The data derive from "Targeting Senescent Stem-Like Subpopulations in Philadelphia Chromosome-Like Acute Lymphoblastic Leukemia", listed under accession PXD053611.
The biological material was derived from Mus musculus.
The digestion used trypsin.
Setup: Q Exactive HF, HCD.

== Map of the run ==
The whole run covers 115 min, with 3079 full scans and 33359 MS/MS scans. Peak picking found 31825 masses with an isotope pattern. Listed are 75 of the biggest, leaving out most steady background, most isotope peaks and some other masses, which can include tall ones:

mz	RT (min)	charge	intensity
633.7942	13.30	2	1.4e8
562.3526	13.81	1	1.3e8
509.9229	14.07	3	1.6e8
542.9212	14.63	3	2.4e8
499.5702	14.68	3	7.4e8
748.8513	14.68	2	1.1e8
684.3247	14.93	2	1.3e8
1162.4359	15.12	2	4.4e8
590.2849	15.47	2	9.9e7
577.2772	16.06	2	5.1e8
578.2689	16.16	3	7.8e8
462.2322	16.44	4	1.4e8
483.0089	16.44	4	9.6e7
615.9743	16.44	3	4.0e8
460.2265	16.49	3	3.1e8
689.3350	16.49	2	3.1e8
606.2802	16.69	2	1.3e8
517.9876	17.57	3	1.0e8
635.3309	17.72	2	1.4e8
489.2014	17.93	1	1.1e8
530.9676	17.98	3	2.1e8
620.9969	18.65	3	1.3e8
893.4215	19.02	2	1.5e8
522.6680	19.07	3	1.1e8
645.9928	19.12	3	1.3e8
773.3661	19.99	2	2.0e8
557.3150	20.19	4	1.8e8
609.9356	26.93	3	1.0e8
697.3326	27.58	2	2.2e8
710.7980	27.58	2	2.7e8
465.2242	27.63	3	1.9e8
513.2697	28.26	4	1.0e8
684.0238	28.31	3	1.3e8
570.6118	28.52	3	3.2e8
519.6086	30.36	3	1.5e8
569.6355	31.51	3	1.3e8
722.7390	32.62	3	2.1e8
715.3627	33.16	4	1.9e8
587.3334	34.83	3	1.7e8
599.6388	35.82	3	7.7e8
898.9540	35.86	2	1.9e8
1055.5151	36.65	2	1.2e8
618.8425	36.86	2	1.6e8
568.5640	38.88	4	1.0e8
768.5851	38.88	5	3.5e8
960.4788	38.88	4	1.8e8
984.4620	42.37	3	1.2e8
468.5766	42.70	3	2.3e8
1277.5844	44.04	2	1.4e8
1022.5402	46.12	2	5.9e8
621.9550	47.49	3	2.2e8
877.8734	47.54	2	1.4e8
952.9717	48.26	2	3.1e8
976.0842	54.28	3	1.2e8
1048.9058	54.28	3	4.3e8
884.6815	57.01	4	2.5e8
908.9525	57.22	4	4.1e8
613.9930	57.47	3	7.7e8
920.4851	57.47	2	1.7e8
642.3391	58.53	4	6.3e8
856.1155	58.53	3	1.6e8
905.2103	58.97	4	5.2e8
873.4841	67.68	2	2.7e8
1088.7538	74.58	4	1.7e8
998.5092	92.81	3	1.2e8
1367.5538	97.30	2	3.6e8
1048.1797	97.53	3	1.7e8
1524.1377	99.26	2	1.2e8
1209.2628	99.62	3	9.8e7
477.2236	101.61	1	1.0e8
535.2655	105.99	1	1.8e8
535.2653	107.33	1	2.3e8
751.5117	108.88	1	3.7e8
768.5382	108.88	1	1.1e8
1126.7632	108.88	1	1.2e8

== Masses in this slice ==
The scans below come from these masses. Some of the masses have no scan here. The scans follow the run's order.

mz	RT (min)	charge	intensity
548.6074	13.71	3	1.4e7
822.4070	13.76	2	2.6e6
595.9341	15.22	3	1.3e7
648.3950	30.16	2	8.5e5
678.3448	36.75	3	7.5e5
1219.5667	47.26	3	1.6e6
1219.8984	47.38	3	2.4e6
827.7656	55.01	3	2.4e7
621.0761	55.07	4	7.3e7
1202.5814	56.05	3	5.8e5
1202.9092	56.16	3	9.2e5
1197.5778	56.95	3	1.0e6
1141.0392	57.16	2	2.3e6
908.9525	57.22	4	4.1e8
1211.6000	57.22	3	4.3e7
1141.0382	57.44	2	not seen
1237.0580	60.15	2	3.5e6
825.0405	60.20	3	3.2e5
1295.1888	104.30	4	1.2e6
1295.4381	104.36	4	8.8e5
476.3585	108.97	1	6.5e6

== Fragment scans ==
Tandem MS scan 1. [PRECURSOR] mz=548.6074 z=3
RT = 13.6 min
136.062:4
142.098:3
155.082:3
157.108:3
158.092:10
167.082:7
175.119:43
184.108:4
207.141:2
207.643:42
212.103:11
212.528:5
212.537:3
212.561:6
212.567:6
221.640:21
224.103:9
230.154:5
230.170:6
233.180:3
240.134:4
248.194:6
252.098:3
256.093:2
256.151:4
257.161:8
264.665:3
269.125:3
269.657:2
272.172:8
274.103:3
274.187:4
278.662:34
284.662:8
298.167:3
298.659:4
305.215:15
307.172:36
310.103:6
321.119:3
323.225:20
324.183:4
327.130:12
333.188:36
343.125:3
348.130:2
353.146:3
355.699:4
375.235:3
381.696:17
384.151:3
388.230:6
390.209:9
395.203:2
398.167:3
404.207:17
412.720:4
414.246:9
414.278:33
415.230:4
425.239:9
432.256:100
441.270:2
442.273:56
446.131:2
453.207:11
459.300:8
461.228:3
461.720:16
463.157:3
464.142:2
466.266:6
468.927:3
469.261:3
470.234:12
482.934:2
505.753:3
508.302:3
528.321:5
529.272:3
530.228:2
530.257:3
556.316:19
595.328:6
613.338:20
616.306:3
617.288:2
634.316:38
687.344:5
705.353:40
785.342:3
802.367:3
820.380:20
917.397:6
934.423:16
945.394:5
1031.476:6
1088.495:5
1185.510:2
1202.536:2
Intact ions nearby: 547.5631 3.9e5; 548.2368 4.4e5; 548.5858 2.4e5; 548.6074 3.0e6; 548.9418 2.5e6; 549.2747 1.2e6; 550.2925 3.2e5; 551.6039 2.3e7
Labelled peaks: internal-GP (155.082); y1-H2O (157.108); y1-NH3 (158.092); y1 (175.119); internal-PN-CO (184.108); internal-PN (212.103); b1++ (221.640); internal-DAS-H2O (256.093); y2-NH3 (257.161); internal-NGP (269.125); b2-H2O++ (269.657); internal-DAS (274.103); y2 (274.187); b2++ (278.662); b3-H2O++ (298.167); b3-NH3++ (298.659); whole tag (305.215); b3++ (307.172); internal-PND (327.130); b4++ (355.699); y3 (375.235); internal-GPND (384.151); internal-PNDA (398.167); b5-NH3++ (404.207); b5++ (412.720); y4-H2O (414.246); a1 (414.278); y4-NH3 (415.230); y4 (432.256); b1 (442.273); b6-H2O++ (461.228); b6-NH3++ (461.720); b6++ (470.234); b7++ (505.753); a2 (528.321); y5-H2O (529.272); y5-NH3 (530.257); b2 (556.316); b3-H2O (595.328); b3 (613.338); y6-H2O (616.306); y6-NH3 (617.288); y6 (634.316); y7-H2O (687.344); y7 (705.353); y8-H2O (802.367); y8 (820.380); y9-NH3 (917.397); y9 (934.423); y10 (1031.476); y11 (1088.495); y12-NH3 (1185.510); y12 (1202.536)
Best candidate: [+304.2071]-HNGPNDASDGTVR, probability 0.99

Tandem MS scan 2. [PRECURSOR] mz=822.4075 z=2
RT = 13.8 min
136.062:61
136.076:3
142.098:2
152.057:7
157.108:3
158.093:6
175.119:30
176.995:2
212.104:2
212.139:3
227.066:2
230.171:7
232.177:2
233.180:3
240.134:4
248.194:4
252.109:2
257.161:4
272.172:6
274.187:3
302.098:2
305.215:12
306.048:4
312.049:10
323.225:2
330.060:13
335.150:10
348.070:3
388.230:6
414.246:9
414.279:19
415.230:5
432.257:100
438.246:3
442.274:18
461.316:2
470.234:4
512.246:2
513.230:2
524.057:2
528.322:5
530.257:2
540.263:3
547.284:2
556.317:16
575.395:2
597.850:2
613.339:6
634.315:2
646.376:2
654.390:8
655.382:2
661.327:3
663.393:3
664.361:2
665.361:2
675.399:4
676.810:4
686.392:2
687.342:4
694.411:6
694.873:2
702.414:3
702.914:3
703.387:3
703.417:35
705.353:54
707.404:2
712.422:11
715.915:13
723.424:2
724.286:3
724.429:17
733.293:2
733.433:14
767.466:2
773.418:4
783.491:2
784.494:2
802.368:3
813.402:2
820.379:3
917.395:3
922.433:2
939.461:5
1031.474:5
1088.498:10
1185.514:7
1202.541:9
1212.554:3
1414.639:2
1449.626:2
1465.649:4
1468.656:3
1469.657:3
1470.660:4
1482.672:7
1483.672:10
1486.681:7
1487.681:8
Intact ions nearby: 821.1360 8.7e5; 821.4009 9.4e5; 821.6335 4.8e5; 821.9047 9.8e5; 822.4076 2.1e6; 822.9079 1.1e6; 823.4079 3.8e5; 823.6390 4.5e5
Same neutral mass as scan 1, in a different charge state and at about the same time. Shared peaks include that scan's y2, y4, y6, y7, y8, y10, y11 and y12.
Labelled peaks: y1-H2O (157.108); y1-NH3 (158.093); y1 (175.119); internal-PN (212.104); y2-NH3 (257.161); y2 (274.187); whole tag (305.215); y4-H2O (414.246); a1 (414.279); y4-NH3 (415.230); y4 (432.257); b1 (442.274); b6++ (470.234); a2 (528.322); y5-NH3 (530.257); b8-H2O++ (540.263); y5 (547.284); b2 (556.317); b3 (613.339); y6 (634.315); b11-H2O++ (676.810); y7-H2O (687.342); y7 (705.353); y8-H2O (802.368); parent-H2O++ (813.402); y8 (820.379); y9-NH3 (917.395); b6-NH3 (922.433); b6 (939.461); y10 (1031.474); y11 (1088.498); y12-NH3 (1185.514); y12 (1202.541); b9 (1212.554)
Best candidate: [+304.2071]-HNGPNDASDGTVR, probability 0.99

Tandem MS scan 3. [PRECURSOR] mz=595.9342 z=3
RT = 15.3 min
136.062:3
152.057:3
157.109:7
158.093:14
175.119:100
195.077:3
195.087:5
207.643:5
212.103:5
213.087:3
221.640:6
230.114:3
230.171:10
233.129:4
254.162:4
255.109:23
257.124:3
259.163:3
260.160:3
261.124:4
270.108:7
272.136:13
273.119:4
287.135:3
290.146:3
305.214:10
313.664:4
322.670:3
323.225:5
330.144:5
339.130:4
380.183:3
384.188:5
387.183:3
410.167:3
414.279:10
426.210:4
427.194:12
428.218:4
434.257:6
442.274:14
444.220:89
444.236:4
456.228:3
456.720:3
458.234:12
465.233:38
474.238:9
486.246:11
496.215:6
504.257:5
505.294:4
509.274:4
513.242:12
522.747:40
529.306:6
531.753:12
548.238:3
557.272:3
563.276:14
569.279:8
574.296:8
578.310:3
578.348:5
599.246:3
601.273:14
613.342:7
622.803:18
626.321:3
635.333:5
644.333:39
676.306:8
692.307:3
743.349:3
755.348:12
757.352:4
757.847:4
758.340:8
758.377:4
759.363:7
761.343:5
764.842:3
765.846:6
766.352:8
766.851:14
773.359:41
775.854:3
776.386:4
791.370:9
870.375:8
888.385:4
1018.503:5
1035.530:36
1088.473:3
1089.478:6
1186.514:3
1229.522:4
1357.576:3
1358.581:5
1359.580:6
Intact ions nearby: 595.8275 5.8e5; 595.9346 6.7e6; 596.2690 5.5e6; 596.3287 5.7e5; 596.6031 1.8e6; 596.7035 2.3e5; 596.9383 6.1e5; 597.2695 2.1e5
Labelled peaks: y1-H2O (157.109); y1-NH3 (158.093); y1 (175.119); b1++ (221.640); internal-PY-CO (233.129); internal-RP (254.162); y5-H3PO4++ (257.124); internal-PY (261.124); internal-PGD (270.108); y2-H2O (272.136); y2-NH3 (273.119); y2 (290.146); whole tag (305.214); b3-H2O++ (313.664); b3++ (322.670); y3-NH3 (330.144); b4++ (380.183); y7-H3PO4++ (387.183); a1 (414.279); y4-H2O (426.210); y4-NH3 (427.194); b1 (442.274); y4 (444.220); b5++ (458.234); y8-H3PO4++ (465.233); y5-H3PO4 (513.242); y9-H3PO4++ (522.747); b2 (529.306); parent-H3PO4+++ (563.276); b8-H3PO4++ (622.803); b3-H2O (626.321); b3 (644.333); y6-H3PO4 (676.306); b11-H3PO4++ (757.352); b11-H3PO4++ 13C (757.847); b4 (759.363); y7-H3PO4 (773.359)
Best candidate: [+304.2071]-HSDDRPYS[+79.9663]PGDR, probability 0.99

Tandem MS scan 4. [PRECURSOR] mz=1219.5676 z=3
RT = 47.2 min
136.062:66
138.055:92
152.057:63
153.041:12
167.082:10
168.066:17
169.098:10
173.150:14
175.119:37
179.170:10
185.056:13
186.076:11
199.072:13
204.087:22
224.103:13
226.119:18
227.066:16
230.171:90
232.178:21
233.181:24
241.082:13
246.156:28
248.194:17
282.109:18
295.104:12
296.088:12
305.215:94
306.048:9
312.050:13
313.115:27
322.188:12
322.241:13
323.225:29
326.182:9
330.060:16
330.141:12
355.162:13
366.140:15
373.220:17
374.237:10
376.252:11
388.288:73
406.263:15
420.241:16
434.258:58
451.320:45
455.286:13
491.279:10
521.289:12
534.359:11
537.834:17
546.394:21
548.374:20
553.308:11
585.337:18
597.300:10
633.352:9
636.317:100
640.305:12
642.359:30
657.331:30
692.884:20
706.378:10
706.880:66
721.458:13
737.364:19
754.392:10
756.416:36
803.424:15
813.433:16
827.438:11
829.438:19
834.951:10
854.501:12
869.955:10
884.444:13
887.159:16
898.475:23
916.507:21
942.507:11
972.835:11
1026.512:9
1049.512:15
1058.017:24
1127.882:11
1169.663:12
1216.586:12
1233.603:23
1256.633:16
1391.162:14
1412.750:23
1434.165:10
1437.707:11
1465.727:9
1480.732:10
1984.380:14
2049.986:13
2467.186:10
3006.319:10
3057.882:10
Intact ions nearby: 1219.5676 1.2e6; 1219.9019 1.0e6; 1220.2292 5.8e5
Labelled peaks: whole tag (305.215); y3-H3PO4 (330.141); a1 (406.263); b1 (434.258); b2 (521.289); b5++ (585.337); b6-H2O++ (633.352); b3 (636.317); b6++ (642.359); b7++ (706.880); b4 (737.364); b8++ (756.416); b9++ (813.433); b14-NH3++ (1049.512); b14++ (1058.017); b5 (1169.663); b7 (1412.750)
Best candidate: [+304.2071]-ESDTK[+304.2071]NEVNGTSEDIK[+304.2071]S[+79.9663]EGDTQS[+79.9663]N, probability 0.40 or [+304.2071]-ESDTK[+304.2071]NEVNGTSEDIK[+304.2071]SEGDT[+79.9663]QS[+79.9663]N, probability 0.20 or [+304.2071]-ESDTK[+304.2071]NEVNGTSEDIK[+304.2071]S[+79.9663]EGDT[+79.9663]QSN, probability 0.15 or another sequence or form, probability 0.25

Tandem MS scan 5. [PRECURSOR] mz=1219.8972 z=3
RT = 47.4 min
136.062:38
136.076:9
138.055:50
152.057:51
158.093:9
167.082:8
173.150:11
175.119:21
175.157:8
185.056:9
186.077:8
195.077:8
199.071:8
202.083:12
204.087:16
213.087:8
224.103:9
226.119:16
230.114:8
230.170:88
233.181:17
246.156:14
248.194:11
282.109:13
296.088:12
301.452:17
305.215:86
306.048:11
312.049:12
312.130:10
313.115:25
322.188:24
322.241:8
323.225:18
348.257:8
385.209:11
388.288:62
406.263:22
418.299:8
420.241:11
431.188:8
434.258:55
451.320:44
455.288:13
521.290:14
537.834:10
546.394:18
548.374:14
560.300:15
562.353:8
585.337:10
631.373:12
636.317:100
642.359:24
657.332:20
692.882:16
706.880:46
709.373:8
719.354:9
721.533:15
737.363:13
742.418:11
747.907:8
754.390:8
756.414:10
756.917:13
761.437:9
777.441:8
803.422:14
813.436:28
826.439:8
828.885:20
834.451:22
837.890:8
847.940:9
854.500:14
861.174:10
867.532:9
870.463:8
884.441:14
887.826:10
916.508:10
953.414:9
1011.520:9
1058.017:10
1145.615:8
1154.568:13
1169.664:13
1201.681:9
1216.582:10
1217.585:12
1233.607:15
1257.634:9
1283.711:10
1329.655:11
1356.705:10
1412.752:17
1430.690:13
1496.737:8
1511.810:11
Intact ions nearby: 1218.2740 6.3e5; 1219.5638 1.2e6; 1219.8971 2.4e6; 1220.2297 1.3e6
Labelled peaks: y2-H3PO4 (202.083); whole tag (305.215); a1 (406.263); y4-H3PO4 (431.188); b1 (434.258); b2 (521.290); b5++ (585.337); b3 (636.317); b6++ (642.359); b7++ (706.880); a4 (709.373); b4-H2O (719.354); b4 (737.363); b8-NH3++ (747.907); b8++ (756.414); b8++ 13C (756.917); internal-TK[+304.2071]NE (777.441); b9++ (813.436); b14++ (1058.017); b5 (1169.664); b6 (1283.711); b7 (1412.752); b8 (1511.810)
Best candidate: [+304.2071]-ESDTK[+304.2071]NEVNGTSEDIK[+304.2071]S[+79.9663]EGDTQS[+79.9663]N via the M+1 peak, probability 0.50 or [+304.2071]-ESDTK[+304.2071]NEVNGTSEDIK[+304.2071]S[+79.9663]EGDT[+79.9663]QSN via the M+1 peak, probability 0.15 or [+304.2071]-ESDTK[+304.2071]NEVNGTS[+79.9663]EDIK[+304.2071]SEGDTQS[+79.9663]N via the M+1 peak, probability 0.05 or another sequence or form, probability 0.30

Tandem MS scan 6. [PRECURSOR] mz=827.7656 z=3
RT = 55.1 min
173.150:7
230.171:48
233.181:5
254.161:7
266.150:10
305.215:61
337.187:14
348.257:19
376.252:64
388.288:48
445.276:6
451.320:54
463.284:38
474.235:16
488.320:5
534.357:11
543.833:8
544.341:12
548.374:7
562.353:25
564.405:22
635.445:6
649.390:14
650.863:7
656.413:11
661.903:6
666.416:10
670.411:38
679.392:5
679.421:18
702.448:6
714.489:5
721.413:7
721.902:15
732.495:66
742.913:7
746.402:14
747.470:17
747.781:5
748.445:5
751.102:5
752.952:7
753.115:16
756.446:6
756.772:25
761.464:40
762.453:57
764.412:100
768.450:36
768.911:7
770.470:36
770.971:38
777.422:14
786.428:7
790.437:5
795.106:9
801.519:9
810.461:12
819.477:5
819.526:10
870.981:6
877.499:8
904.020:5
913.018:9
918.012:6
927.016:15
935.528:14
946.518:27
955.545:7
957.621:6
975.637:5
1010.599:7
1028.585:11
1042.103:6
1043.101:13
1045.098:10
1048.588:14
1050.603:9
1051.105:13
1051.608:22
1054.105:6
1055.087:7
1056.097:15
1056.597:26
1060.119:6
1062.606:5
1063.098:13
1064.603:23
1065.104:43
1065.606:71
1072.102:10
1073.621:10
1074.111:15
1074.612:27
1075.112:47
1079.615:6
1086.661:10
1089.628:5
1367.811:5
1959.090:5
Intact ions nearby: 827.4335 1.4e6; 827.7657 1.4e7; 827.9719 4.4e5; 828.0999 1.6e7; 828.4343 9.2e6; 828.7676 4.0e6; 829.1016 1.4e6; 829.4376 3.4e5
Labelled peaks: whole tag (305.215); a1 (348.257); b1 (376.252); b2-H2O (445.276); y1 (451.320); b2 (463.284); a3 (534.357); y7-H3PO4++ (543.833); b3-H2O (544.341); b3 (562.353); y2 (564.405); y3 (635.445); b4 (649.390); y9-H3PO4++ (670.411); y4-H2O (714.489); y4 (732.495); b11-H3PO4++ (742.913); b5-H2O (746.402); b5 (764.412); parent-H3PO4+++ (795.106); y5-H3PO4 (801.519); b6 (877.499); b7-H3PO4 (946.518); y6-H3PO4 (957.621); y7-H3PO4 (1086.661)
Best candidate: [+304.2071]-ASVSDLS[+79.9663]PRERS[+79.9663]PALK[+304.2071], probability 0.99

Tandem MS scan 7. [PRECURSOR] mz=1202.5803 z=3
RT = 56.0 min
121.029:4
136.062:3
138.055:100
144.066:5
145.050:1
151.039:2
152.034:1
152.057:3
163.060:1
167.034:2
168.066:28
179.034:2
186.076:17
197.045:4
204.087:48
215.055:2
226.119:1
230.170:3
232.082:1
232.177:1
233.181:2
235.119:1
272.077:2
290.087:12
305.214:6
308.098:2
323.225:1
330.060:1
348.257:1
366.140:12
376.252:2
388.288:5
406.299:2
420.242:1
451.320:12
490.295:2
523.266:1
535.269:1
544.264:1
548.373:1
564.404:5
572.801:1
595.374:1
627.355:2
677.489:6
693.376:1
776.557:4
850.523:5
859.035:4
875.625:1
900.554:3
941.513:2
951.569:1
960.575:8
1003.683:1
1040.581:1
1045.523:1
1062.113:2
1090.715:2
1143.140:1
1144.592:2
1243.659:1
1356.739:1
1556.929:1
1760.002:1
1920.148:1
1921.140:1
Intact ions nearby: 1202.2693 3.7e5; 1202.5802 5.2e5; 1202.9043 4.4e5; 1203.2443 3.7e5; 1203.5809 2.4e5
Labelled peaks: HexNAc fragment oxonium (138.055); HexNAc fragment oxonium (144.066); HexNAc-2H2O oxonium (168.066); HexNAc-H2O oxonium (186.076); HexNAc oxonium (204.087); NeuGc-H2O oxonium (290.087); whole tag (305.214); NeuGc oxonium (308.098); a1 (348.257); HexHexNAc oxonium (366.140); b1 (376.252); y1 (451.320); b2 (490.295); y2 (564.404); b3 (627.355); y3 (677.489); y4 (776.557); Y0++ (859.035); y5 (875.625); b7 (941.513); Y1++ (960.575); y7 (1003.683); b8 (1040.581); Y2++ (1062.113); y8 (1090.715); Y3++ (1143.140); Y1 (1920.148); Y1 13C (1921.140)
Best candidate: [+304.2071]-AN[+1888.6454]HSGAVVLLK[+304.2071], probability 0.90

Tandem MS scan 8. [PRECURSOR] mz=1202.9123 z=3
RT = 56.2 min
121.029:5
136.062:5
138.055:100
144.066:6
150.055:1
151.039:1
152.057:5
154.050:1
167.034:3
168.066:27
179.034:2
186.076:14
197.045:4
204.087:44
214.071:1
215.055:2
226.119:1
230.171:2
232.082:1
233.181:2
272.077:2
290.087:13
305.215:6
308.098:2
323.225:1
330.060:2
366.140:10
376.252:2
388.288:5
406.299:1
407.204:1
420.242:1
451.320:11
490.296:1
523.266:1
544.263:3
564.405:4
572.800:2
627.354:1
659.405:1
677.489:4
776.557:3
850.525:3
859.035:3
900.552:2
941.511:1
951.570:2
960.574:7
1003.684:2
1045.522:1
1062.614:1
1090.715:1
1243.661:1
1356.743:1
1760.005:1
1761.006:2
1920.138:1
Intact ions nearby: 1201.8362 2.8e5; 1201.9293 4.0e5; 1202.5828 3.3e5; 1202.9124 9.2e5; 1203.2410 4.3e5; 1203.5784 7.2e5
Labelled peaks: HexNAc fragment oxonium (138.055); HexNAc fragment oxonium (144.066); HexNAc-2H2O oxonium (168.066); HexNAc-H2O oxonium (186.076); HexNAc oxonium (204.087); NeuGc-H2O oxonium (290.087); whole tag (305.215); NeuGc oxonium (308.098); HexHexNAc oxonium (366.140); b1 (376.252); y1 (451.320); b2 (490.296); y2 (564.405); b3 (627.354); y3 (677.489); y4 (776.557); Y0++ (859.035); b7 (941.511); Y1++ (960.574); y7 (1003.684); y8 (1090.715); Y1 (1920.138)
Best candidate: [+304.2071]-AN[+1888.6454]HSGAVVLLK[+304.2071] via the M+1 peak, probability 0.90

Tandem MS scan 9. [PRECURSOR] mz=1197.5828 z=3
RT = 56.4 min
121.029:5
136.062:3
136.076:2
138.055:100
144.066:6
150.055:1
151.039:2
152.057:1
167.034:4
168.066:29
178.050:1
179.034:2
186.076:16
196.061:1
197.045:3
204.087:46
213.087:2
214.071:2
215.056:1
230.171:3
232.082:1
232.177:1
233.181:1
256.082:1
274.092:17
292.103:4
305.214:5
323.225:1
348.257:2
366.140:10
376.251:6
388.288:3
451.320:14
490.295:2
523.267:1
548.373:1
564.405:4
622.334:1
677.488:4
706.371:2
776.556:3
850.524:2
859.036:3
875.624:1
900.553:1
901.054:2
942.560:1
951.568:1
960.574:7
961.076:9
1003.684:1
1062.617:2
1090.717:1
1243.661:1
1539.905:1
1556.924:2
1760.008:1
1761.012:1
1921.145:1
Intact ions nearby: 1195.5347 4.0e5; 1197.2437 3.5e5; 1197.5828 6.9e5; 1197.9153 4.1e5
Labelled peaks: HexNAc fragment oxonium (138.055); HexNAc fragment oxonium (144.066); HexNAc-2H2O oxonium (168.066); HexNAc-H2O oxonium (186.076); HexNAc oxonium (204.087); NeuAc-H2O oxonium (274.092); NeuAc oxonium (292.103); whole tag (305.214); a1 (348.257); HexHexNAc oxonium (366.140); b1 (376.251); y1 (451.320); b2 (490.295); y2 (564.405); y3 (677.488); y4 (776.556); Y0++ (859.036); y5 (875.624); Y1++ (960.574); Y1++ 13C (961.076); y7 (1003.684); y8 (1090.717)
Best candidate: [+304.2071]-AN[+1872.6505]HSGAVVLLK[+304.2071] via the M+1 peak, probability 0.90

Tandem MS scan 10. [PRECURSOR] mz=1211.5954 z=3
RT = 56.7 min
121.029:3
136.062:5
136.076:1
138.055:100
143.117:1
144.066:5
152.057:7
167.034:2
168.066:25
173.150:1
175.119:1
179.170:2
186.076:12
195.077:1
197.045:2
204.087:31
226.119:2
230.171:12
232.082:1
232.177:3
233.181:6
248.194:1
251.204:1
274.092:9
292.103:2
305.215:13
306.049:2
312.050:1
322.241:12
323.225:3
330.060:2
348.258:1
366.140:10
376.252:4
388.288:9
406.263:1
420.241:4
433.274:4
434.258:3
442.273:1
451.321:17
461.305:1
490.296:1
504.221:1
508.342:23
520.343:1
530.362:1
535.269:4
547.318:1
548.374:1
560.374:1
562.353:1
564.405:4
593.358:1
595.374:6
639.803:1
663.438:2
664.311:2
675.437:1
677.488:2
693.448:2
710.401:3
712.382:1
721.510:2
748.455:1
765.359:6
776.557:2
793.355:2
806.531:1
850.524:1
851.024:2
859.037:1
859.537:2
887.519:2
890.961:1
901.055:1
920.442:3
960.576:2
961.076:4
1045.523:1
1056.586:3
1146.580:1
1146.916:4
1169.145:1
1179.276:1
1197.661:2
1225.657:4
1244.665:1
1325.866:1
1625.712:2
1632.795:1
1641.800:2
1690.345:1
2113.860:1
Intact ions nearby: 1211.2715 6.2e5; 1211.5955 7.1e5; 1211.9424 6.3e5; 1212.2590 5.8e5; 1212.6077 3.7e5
Labelled peaks: HexNAc fragment oxonium (138.055); HexNAc fragment oxonium (144.066); HexNAc-2H2O oxonium (168.066); HexNAc-H2O oxonium (186.076); HexNAc oxonium (204.087); whole tag (305.215); a1 (348.258); HexHexNAc oxonium (366.140); b1 (376.252); y1 (451.321); b2 (490.296); y2 (564.405); y3 (677.488); y4 (776.557); Y0++ (859.037); Y0++ 13C (859.537); Y1++ (960.576); Y1++ 13C (961.076)
Best candidate: [+304.2071]-ANHSGAVVLLK[+304.2071] plus an N-glycan near 1915 Da; its composition is open, taking the precursor as the M+1 isotope peak, probability 0.90

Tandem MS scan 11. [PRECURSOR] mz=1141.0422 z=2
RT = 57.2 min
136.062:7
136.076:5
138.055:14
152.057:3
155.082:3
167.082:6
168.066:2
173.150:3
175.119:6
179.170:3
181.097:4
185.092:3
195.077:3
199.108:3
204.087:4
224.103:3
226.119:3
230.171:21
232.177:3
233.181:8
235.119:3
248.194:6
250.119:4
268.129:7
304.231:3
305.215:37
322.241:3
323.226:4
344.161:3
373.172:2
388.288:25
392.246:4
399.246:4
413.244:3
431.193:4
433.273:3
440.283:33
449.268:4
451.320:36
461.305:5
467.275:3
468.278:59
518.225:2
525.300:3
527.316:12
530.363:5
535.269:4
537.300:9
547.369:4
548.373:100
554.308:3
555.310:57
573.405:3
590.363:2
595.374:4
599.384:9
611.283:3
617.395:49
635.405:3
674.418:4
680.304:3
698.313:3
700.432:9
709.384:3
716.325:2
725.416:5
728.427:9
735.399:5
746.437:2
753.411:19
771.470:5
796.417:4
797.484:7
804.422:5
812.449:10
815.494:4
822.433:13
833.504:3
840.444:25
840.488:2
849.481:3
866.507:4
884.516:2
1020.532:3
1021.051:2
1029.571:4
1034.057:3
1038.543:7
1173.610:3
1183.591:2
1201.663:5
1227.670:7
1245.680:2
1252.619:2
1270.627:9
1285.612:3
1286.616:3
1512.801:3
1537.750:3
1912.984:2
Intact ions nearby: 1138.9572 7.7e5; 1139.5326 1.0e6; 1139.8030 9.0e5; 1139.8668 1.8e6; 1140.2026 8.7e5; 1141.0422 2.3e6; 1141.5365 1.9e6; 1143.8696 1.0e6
Labelled peaks: Imm-Y (136.076); internal-SP-H2O (167.082); internal-PT-H2O (181.097); internal-SP (185.092); internal-PT (199.108); whole tag (305.215); internal-SPTS (373.172); a1 (440.283); y1 (451.320); b1 (468.278); a2 (527.316); y2-H2O (530.363); b2-H2O (537.300); y2 (548.373); b2 (555.310); y3-H3PO4 (617.395); a4 (725.416); b4-H2O (735.399); b4 (753.411); a5 (812.449); y5-H3PO4 (815.494); b5-H2O (822.433); b5 (840.444); b7-H2O (1020.532); b7 (1038.543); b8-H2O (1183.591); b9-H3PO4 (1270.627)
Best candidate: [+304.2071]-YSPTSPTYS[+79.9663]PTS[+79.9663]PK[+304.2071], probability 0.75 or [+304.2071]-YSPTSPTYS[+79.9663]PT[+79.9663]SPK[+304.2071], probability 0.20

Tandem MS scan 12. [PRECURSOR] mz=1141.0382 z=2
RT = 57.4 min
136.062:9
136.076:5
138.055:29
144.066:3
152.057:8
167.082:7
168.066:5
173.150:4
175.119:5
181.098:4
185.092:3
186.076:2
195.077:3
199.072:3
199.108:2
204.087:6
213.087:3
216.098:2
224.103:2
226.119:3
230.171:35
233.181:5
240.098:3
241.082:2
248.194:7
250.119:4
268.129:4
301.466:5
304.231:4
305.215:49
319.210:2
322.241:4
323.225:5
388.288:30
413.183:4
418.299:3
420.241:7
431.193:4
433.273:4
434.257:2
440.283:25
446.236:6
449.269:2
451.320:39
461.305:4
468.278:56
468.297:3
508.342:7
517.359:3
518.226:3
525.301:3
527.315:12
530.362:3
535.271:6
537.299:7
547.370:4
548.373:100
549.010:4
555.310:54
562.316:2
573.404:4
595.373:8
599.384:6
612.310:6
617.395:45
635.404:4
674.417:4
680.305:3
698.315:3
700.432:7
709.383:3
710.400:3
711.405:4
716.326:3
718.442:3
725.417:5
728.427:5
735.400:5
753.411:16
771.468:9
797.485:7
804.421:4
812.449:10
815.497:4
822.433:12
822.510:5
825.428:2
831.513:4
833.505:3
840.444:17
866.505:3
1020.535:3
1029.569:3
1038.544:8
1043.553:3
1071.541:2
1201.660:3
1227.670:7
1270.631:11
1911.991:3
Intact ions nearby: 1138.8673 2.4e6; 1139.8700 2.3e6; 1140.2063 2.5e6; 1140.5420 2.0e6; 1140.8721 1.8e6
Labelled peaks: Imm-Y (136.076); internal-SP-H2O (167.082); internal-PT-H2O (181.098); internal-SP (185.092); internal-PT (199.108); whole tag (305.215); a1 (440.283); y1 (451.320); b1 (468.278); a2 (527.315); y2-H2O (530.362); b2-H2O (537.299); y2 (548.373); b2 (555.310); y3-H3PO4 (617.395); y4-H3PO4 (718.442); a4 (725.417); b4-H2O (735.400); b4 (753.411); a5 (812.449); y5-H3PO4 (815.497); b5-H2O (822.433); b5 (840.444); b7-H2O (1020.535); b7 (1038.544); b9-H3PO4 (1270.631)
Best candidate: [+304.2071]-YSPTSPTYS[+79.9663]PTS[+79.9663]PK[+304.2071], probability 0.80 or [+304.2071]-YSPTSPTYS[+79.9663]PT[+79.9663]SPK[+304.2071], probability 0.15

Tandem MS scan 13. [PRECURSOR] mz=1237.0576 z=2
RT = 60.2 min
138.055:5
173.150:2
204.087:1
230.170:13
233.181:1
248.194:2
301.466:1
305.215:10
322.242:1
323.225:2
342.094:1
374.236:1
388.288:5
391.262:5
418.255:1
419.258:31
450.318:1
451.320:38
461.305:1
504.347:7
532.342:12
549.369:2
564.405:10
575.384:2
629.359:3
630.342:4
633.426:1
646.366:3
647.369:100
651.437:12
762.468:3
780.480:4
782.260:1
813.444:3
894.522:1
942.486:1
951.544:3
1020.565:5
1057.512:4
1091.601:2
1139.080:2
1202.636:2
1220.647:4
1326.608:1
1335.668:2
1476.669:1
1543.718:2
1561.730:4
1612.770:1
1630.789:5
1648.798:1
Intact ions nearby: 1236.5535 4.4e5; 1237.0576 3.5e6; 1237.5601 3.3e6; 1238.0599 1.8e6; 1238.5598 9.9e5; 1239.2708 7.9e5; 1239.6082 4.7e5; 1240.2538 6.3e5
Labelled peaks: whole tag (305.215); a1 (391.262); b1 (419.258); y1 (451.320); a2 (504.347); b2 (532.342); y2 (564.405); b3-H2O (629.359); b3-NH3 (630.342); y3-H2O (633.426); b3 (647.369); y3 (651.437); y4-H2O (762.468); y4 (780.480); b5-H3PO4 (813.444); y5 (894.522); b6-H3PO4 (942.486); y6 (951.544); y7-H3PO4 (1020.565); b7-H3PO4 (1057.512); y8-H3PO4 (1091.601); y9-H3PO4 (1220.647); y10-H3PO4 (1335.668)
Best candidate: [+304.2071]-NLDPS[+79.9663]EDEAS[+79.9663]GNESIK[+304.2071], probability 0.99

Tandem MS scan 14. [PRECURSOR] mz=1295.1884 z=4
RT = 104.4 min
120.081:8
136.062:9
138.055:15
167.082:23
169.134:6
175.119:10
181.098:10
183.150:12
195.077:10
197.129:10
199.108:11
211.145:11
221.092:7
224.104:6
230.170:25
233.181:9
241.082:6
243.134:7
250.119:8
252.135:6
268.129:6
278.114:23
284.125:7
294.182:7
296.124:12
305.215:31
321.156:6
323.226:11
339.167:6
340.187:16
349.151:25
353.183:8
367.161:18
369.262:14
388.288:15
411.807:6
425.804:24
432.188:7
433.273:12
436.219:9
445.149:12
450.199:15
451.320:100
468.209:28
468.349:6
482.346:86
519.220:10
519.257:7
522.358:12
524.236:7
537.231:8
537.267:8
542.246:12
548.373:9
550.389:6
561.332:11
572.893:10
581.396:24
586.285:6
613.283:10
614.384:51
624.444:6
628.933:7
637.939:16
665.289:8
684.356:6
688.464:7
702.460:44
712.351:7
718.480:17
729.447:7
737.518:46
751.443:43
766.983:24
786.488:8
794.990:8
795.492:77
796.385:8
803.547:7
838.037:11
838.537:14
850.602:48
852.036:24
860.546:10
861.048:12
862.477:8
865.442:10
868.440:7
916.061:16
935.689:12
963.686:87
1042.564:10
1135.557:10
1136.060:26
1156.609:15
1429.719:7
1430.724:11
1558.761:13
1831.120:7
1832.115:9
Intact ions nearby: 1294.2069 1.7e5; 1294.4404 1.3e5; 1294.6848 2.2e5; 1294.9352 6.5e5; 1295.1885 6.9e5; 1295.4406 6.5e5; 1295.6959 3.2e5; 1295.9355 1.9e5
Labelled peaks: internal-PT-H2O (181.098); internal-IP-CO (183.150); internal-PT (199.108); internal-IP (211.145); internal-LE (243.134); internal-NY-CO (250.119); internal-NY (278.114); whole tag (305.215); internal-PLE (340.187); b1++ (369.262); b2++ (425.804); y1 (451.320); b3++ (482.346); internal-LNYQ (519.257); b4-NH3++ (522.358); internal-PLESD (542.246); b5++ (581.396); internal-PTATSQ (586.285); internal-PLESDA (613.283); y2 (614.384); b6-H2O++ (628.933); b6++ (637.939); b7++ (702.460); b1 (737.518); y3 (751.443); b8++ (766.983); b9-H2O++ (786.488); b9++ (795.492); b2 (850.602); b10++ (852.036); y4-NH3 (862.477); b11++ (916.061); a3 (935.689); b3 (963.686); y5 (1042.564); y16++ (1136.060); y6 (1156.609); b11 (1831.120); b11 13C (1832.115)
Best candidate: [+304.2071]-K[+304.2071]IIPTLEEGLQLPS[+79.9663]PTATSQLPLESDAVEC[+58.0055]LNYQHYK[+304.2071] via the M+1 peak, probability 0.60 or [+304.2071]-K[+304.2071]IIPTLEEGLQLPSPTATS[+79.9663]QLPLESDAVEC[+58.0055]LNYQHYK[+304.2071] via the M+1 peak, probability 0.10 or [+304.2071]-K[+304.2071]IIPTLEEGLQLPSPT[+79.9663]ATSQLPLESDAVEC[+58.0055]LNYQHYK[+304.2071] via the M+1 peak, probability 0.05 or [+304.2071]-K[+304.2071]IIPTLEEGLQLPSPTAT[+79.9663]SQLPLESDAVEC[+58.0055]LNYQHYK[+304.2071] via the M+1 peak, probability 0.05 or another sequence or form, probability 0.20

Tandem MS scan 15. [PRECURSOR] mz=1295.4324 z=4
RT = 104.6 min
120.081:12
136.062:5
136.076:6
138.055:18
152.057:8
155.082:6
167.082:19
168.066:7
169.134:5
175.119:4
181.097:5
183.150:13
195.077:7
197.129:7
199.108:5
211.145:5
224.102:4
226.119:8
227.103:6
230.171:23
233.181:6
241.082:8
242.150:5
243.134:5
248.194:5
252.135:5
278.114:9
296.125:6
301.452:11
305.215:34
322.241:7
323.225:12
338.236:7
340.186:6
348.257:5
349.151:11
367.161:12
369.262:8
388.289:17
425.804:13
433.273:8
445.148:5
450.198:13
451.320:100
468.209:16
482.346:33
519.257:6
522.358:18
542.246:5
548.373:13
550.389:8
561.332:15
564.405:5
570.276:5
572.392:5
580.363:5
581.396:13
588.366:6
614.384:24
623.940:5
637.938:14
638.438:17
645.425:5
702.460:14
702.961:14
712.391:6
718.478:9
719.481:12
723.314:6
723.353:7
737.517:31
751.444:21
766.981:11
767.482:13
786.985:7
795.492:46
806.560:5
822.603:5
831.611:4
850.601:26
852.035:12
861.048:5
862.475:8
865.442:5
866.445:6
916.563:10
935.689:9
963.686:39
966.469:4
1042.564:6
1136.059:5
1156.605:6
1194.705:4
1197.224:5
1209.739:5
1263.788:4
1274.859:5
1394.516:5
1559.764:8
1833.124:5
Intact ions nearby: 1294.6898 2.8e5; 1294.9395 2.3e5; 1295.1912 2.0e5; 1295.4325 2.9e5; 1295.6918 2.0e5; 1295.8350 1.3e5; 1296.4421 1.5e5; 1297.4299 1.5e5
Labelled peaks: Imm-Y (136.076); internal-PT-H2O (181.097); internal-IP-CO (183.150); internal-PT (199.108); internal-IP (211.145); internal-LQ (242.150); internal-LE (243.134); internal-NY (278.114); whole tag (305.215); internal-PLE (340.186); b1++ (369.262); b2++ (425.804); y1 (451.320); b3++ (482.346); internal-LNYQ (519.257); b4-NH3++ (522.358); internal-PLESD (542.246); internal-PTLEE (570.276); b5-H2O++ (572.392); b5++ (581.396); y2 (614.384); b6++ (637.938); b6++ 13C (638.438); b7++ (702.460); b7++ 13C (702.961); b1 (737.517); y3 (751.444); b8++ (766.981); b8++ 13C (767.482); b9-NH3++ (786.985); b9++ (795.492); a2 (822.603); b2 (850.601); b10++ (852.035); y4-NH3 (862.475); a3 (935.689); b3 (963.686); y13++ (966.469); y5 (1042.564); y16++ (1136.059); y6 (1156.605); b6 (1274.859)
Best candidate: [+304.2071]-K[+304.2071]IIPTLEEGLQLPS[+79.9663]PTATSQLPLESDAVEC[+58.0055]LNYQHYK[+304.2071] via the M+2 peak, probability 0.55 or [+304.2071]-K[+304.2071]IIPTLEEGLQLPSPTATS[+79.9663]QLPLESDAVEC[+58.0055]LNYQHYK[+304.2071] via the M+2 peak, probability 0.10 or [+304.2071]-K[+304.2071]IIPTLEEGLQLPSPT[+79.9663]ATSQLPLESDAVEC[+58.0055]LNYQHYK[+304.2071] via the M+2 peak, probability 0.05 or [+304.2071]-K[+304.2071]IIPTLEEGLQLPSPTAT[+79.9663]SQLPLESDAVEC[+58.0055]LNYQHYK[+304.2071] via the M+2 peak, probability 0.05 or another sequence or form, probability 0.25

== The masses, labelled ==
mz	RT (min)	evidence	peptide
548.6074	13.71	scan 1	[+304.2071]-HNGPNDASDGTVR
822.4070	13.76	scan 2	[+304.2071]-HNGPNDASDGTVR
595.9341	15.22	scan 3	[+304.2071]-HSDDRPYS[+79.9663]PGDR
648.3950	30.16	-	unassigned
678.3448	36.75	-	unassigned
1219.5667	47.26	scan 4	[+304.2071]-ESDTK[+304.2071]NEVNGTSEDIK[+304.2071]S[+79.9663]EGDTQS[+79.9663]N (only a guess)
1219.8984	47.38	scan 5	[+304.2071]-ESDTK[+304.2071]NEVNGTSEDIK[+304.2071]S[+79.9663]EGDTQS[+79.9663]N via the M+1 peak (uncertain)
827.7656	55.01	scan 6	[+304.2071]-ASVSDLS[+79.9663]PRERS[+79.9663]PALK[+304.2071]
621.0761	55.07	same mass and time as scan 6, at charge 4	[+304.2071]-ASVSDLS[+79.9663]PRERS[+79.9663]PALK[+304.2071]
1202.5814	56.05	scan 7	[+304.2071]-AN[+1888.6454]HSGAVVLLK[+304.2071]
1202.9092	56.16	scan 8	[+304.2071]-AN[+1888.6454]HSGAVVLLK[+304.2071] via the M+1 peak
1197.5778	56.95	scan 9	[+304.2071]-AN[+1872.6505]HSGAVVLLK[+304.2071] via the M+1 peak
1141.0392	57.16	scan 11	[+304.2071]-YSPTSPTYS[+79.9663]PTS[+79.9663]PK[+304.2071] (site uncertain)
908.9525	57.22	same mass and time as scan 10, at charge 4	[+304.2071]-ANHSGAVVLLK[+304.2071] carrying about 1915 Da of N-glycan of unsettled composition, taking the precursor as the M+1 isotope peak
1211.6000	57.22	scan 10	[+304.2071]-ANHSGAVVLLK[+304.2071] plus an N-glycan near 1915 Da; its composition is open, taking the precursor as the M+1 isotope peak
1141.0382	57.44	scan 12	[+304.2071]-YSPTSPTYS[+79.9663]PTS[+79.9663]PK[+304.2071] (site uncertain)
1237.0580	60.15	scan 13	[+304.2071]-NLDPS[+79.9663]EDEAS[+79.9663]GNESIK[+304.2071]
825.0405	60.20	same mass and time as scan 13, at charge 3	[+304.2071]-NLDPS[+79.9663]EDEAS[+79.9663]GNESIK[+304.2071]
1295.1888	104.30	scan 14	[+304.2071]-K[+304.2071]IIPTLEEGLQLPS[+79.9663]PTATSQLPLESDAVEC[+58.0055]LNYQHYK[+304.2071] via the M+1 peak (site uncertain)
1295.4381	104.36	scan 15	[+304.2071]-K[+304.2071]IIPTLEEGLQLPS[+79.9663]PTATSQLPLESDAVEC[+58.0055]LNYQHYK[+304.2071] via the M+2 peak (uncertain)
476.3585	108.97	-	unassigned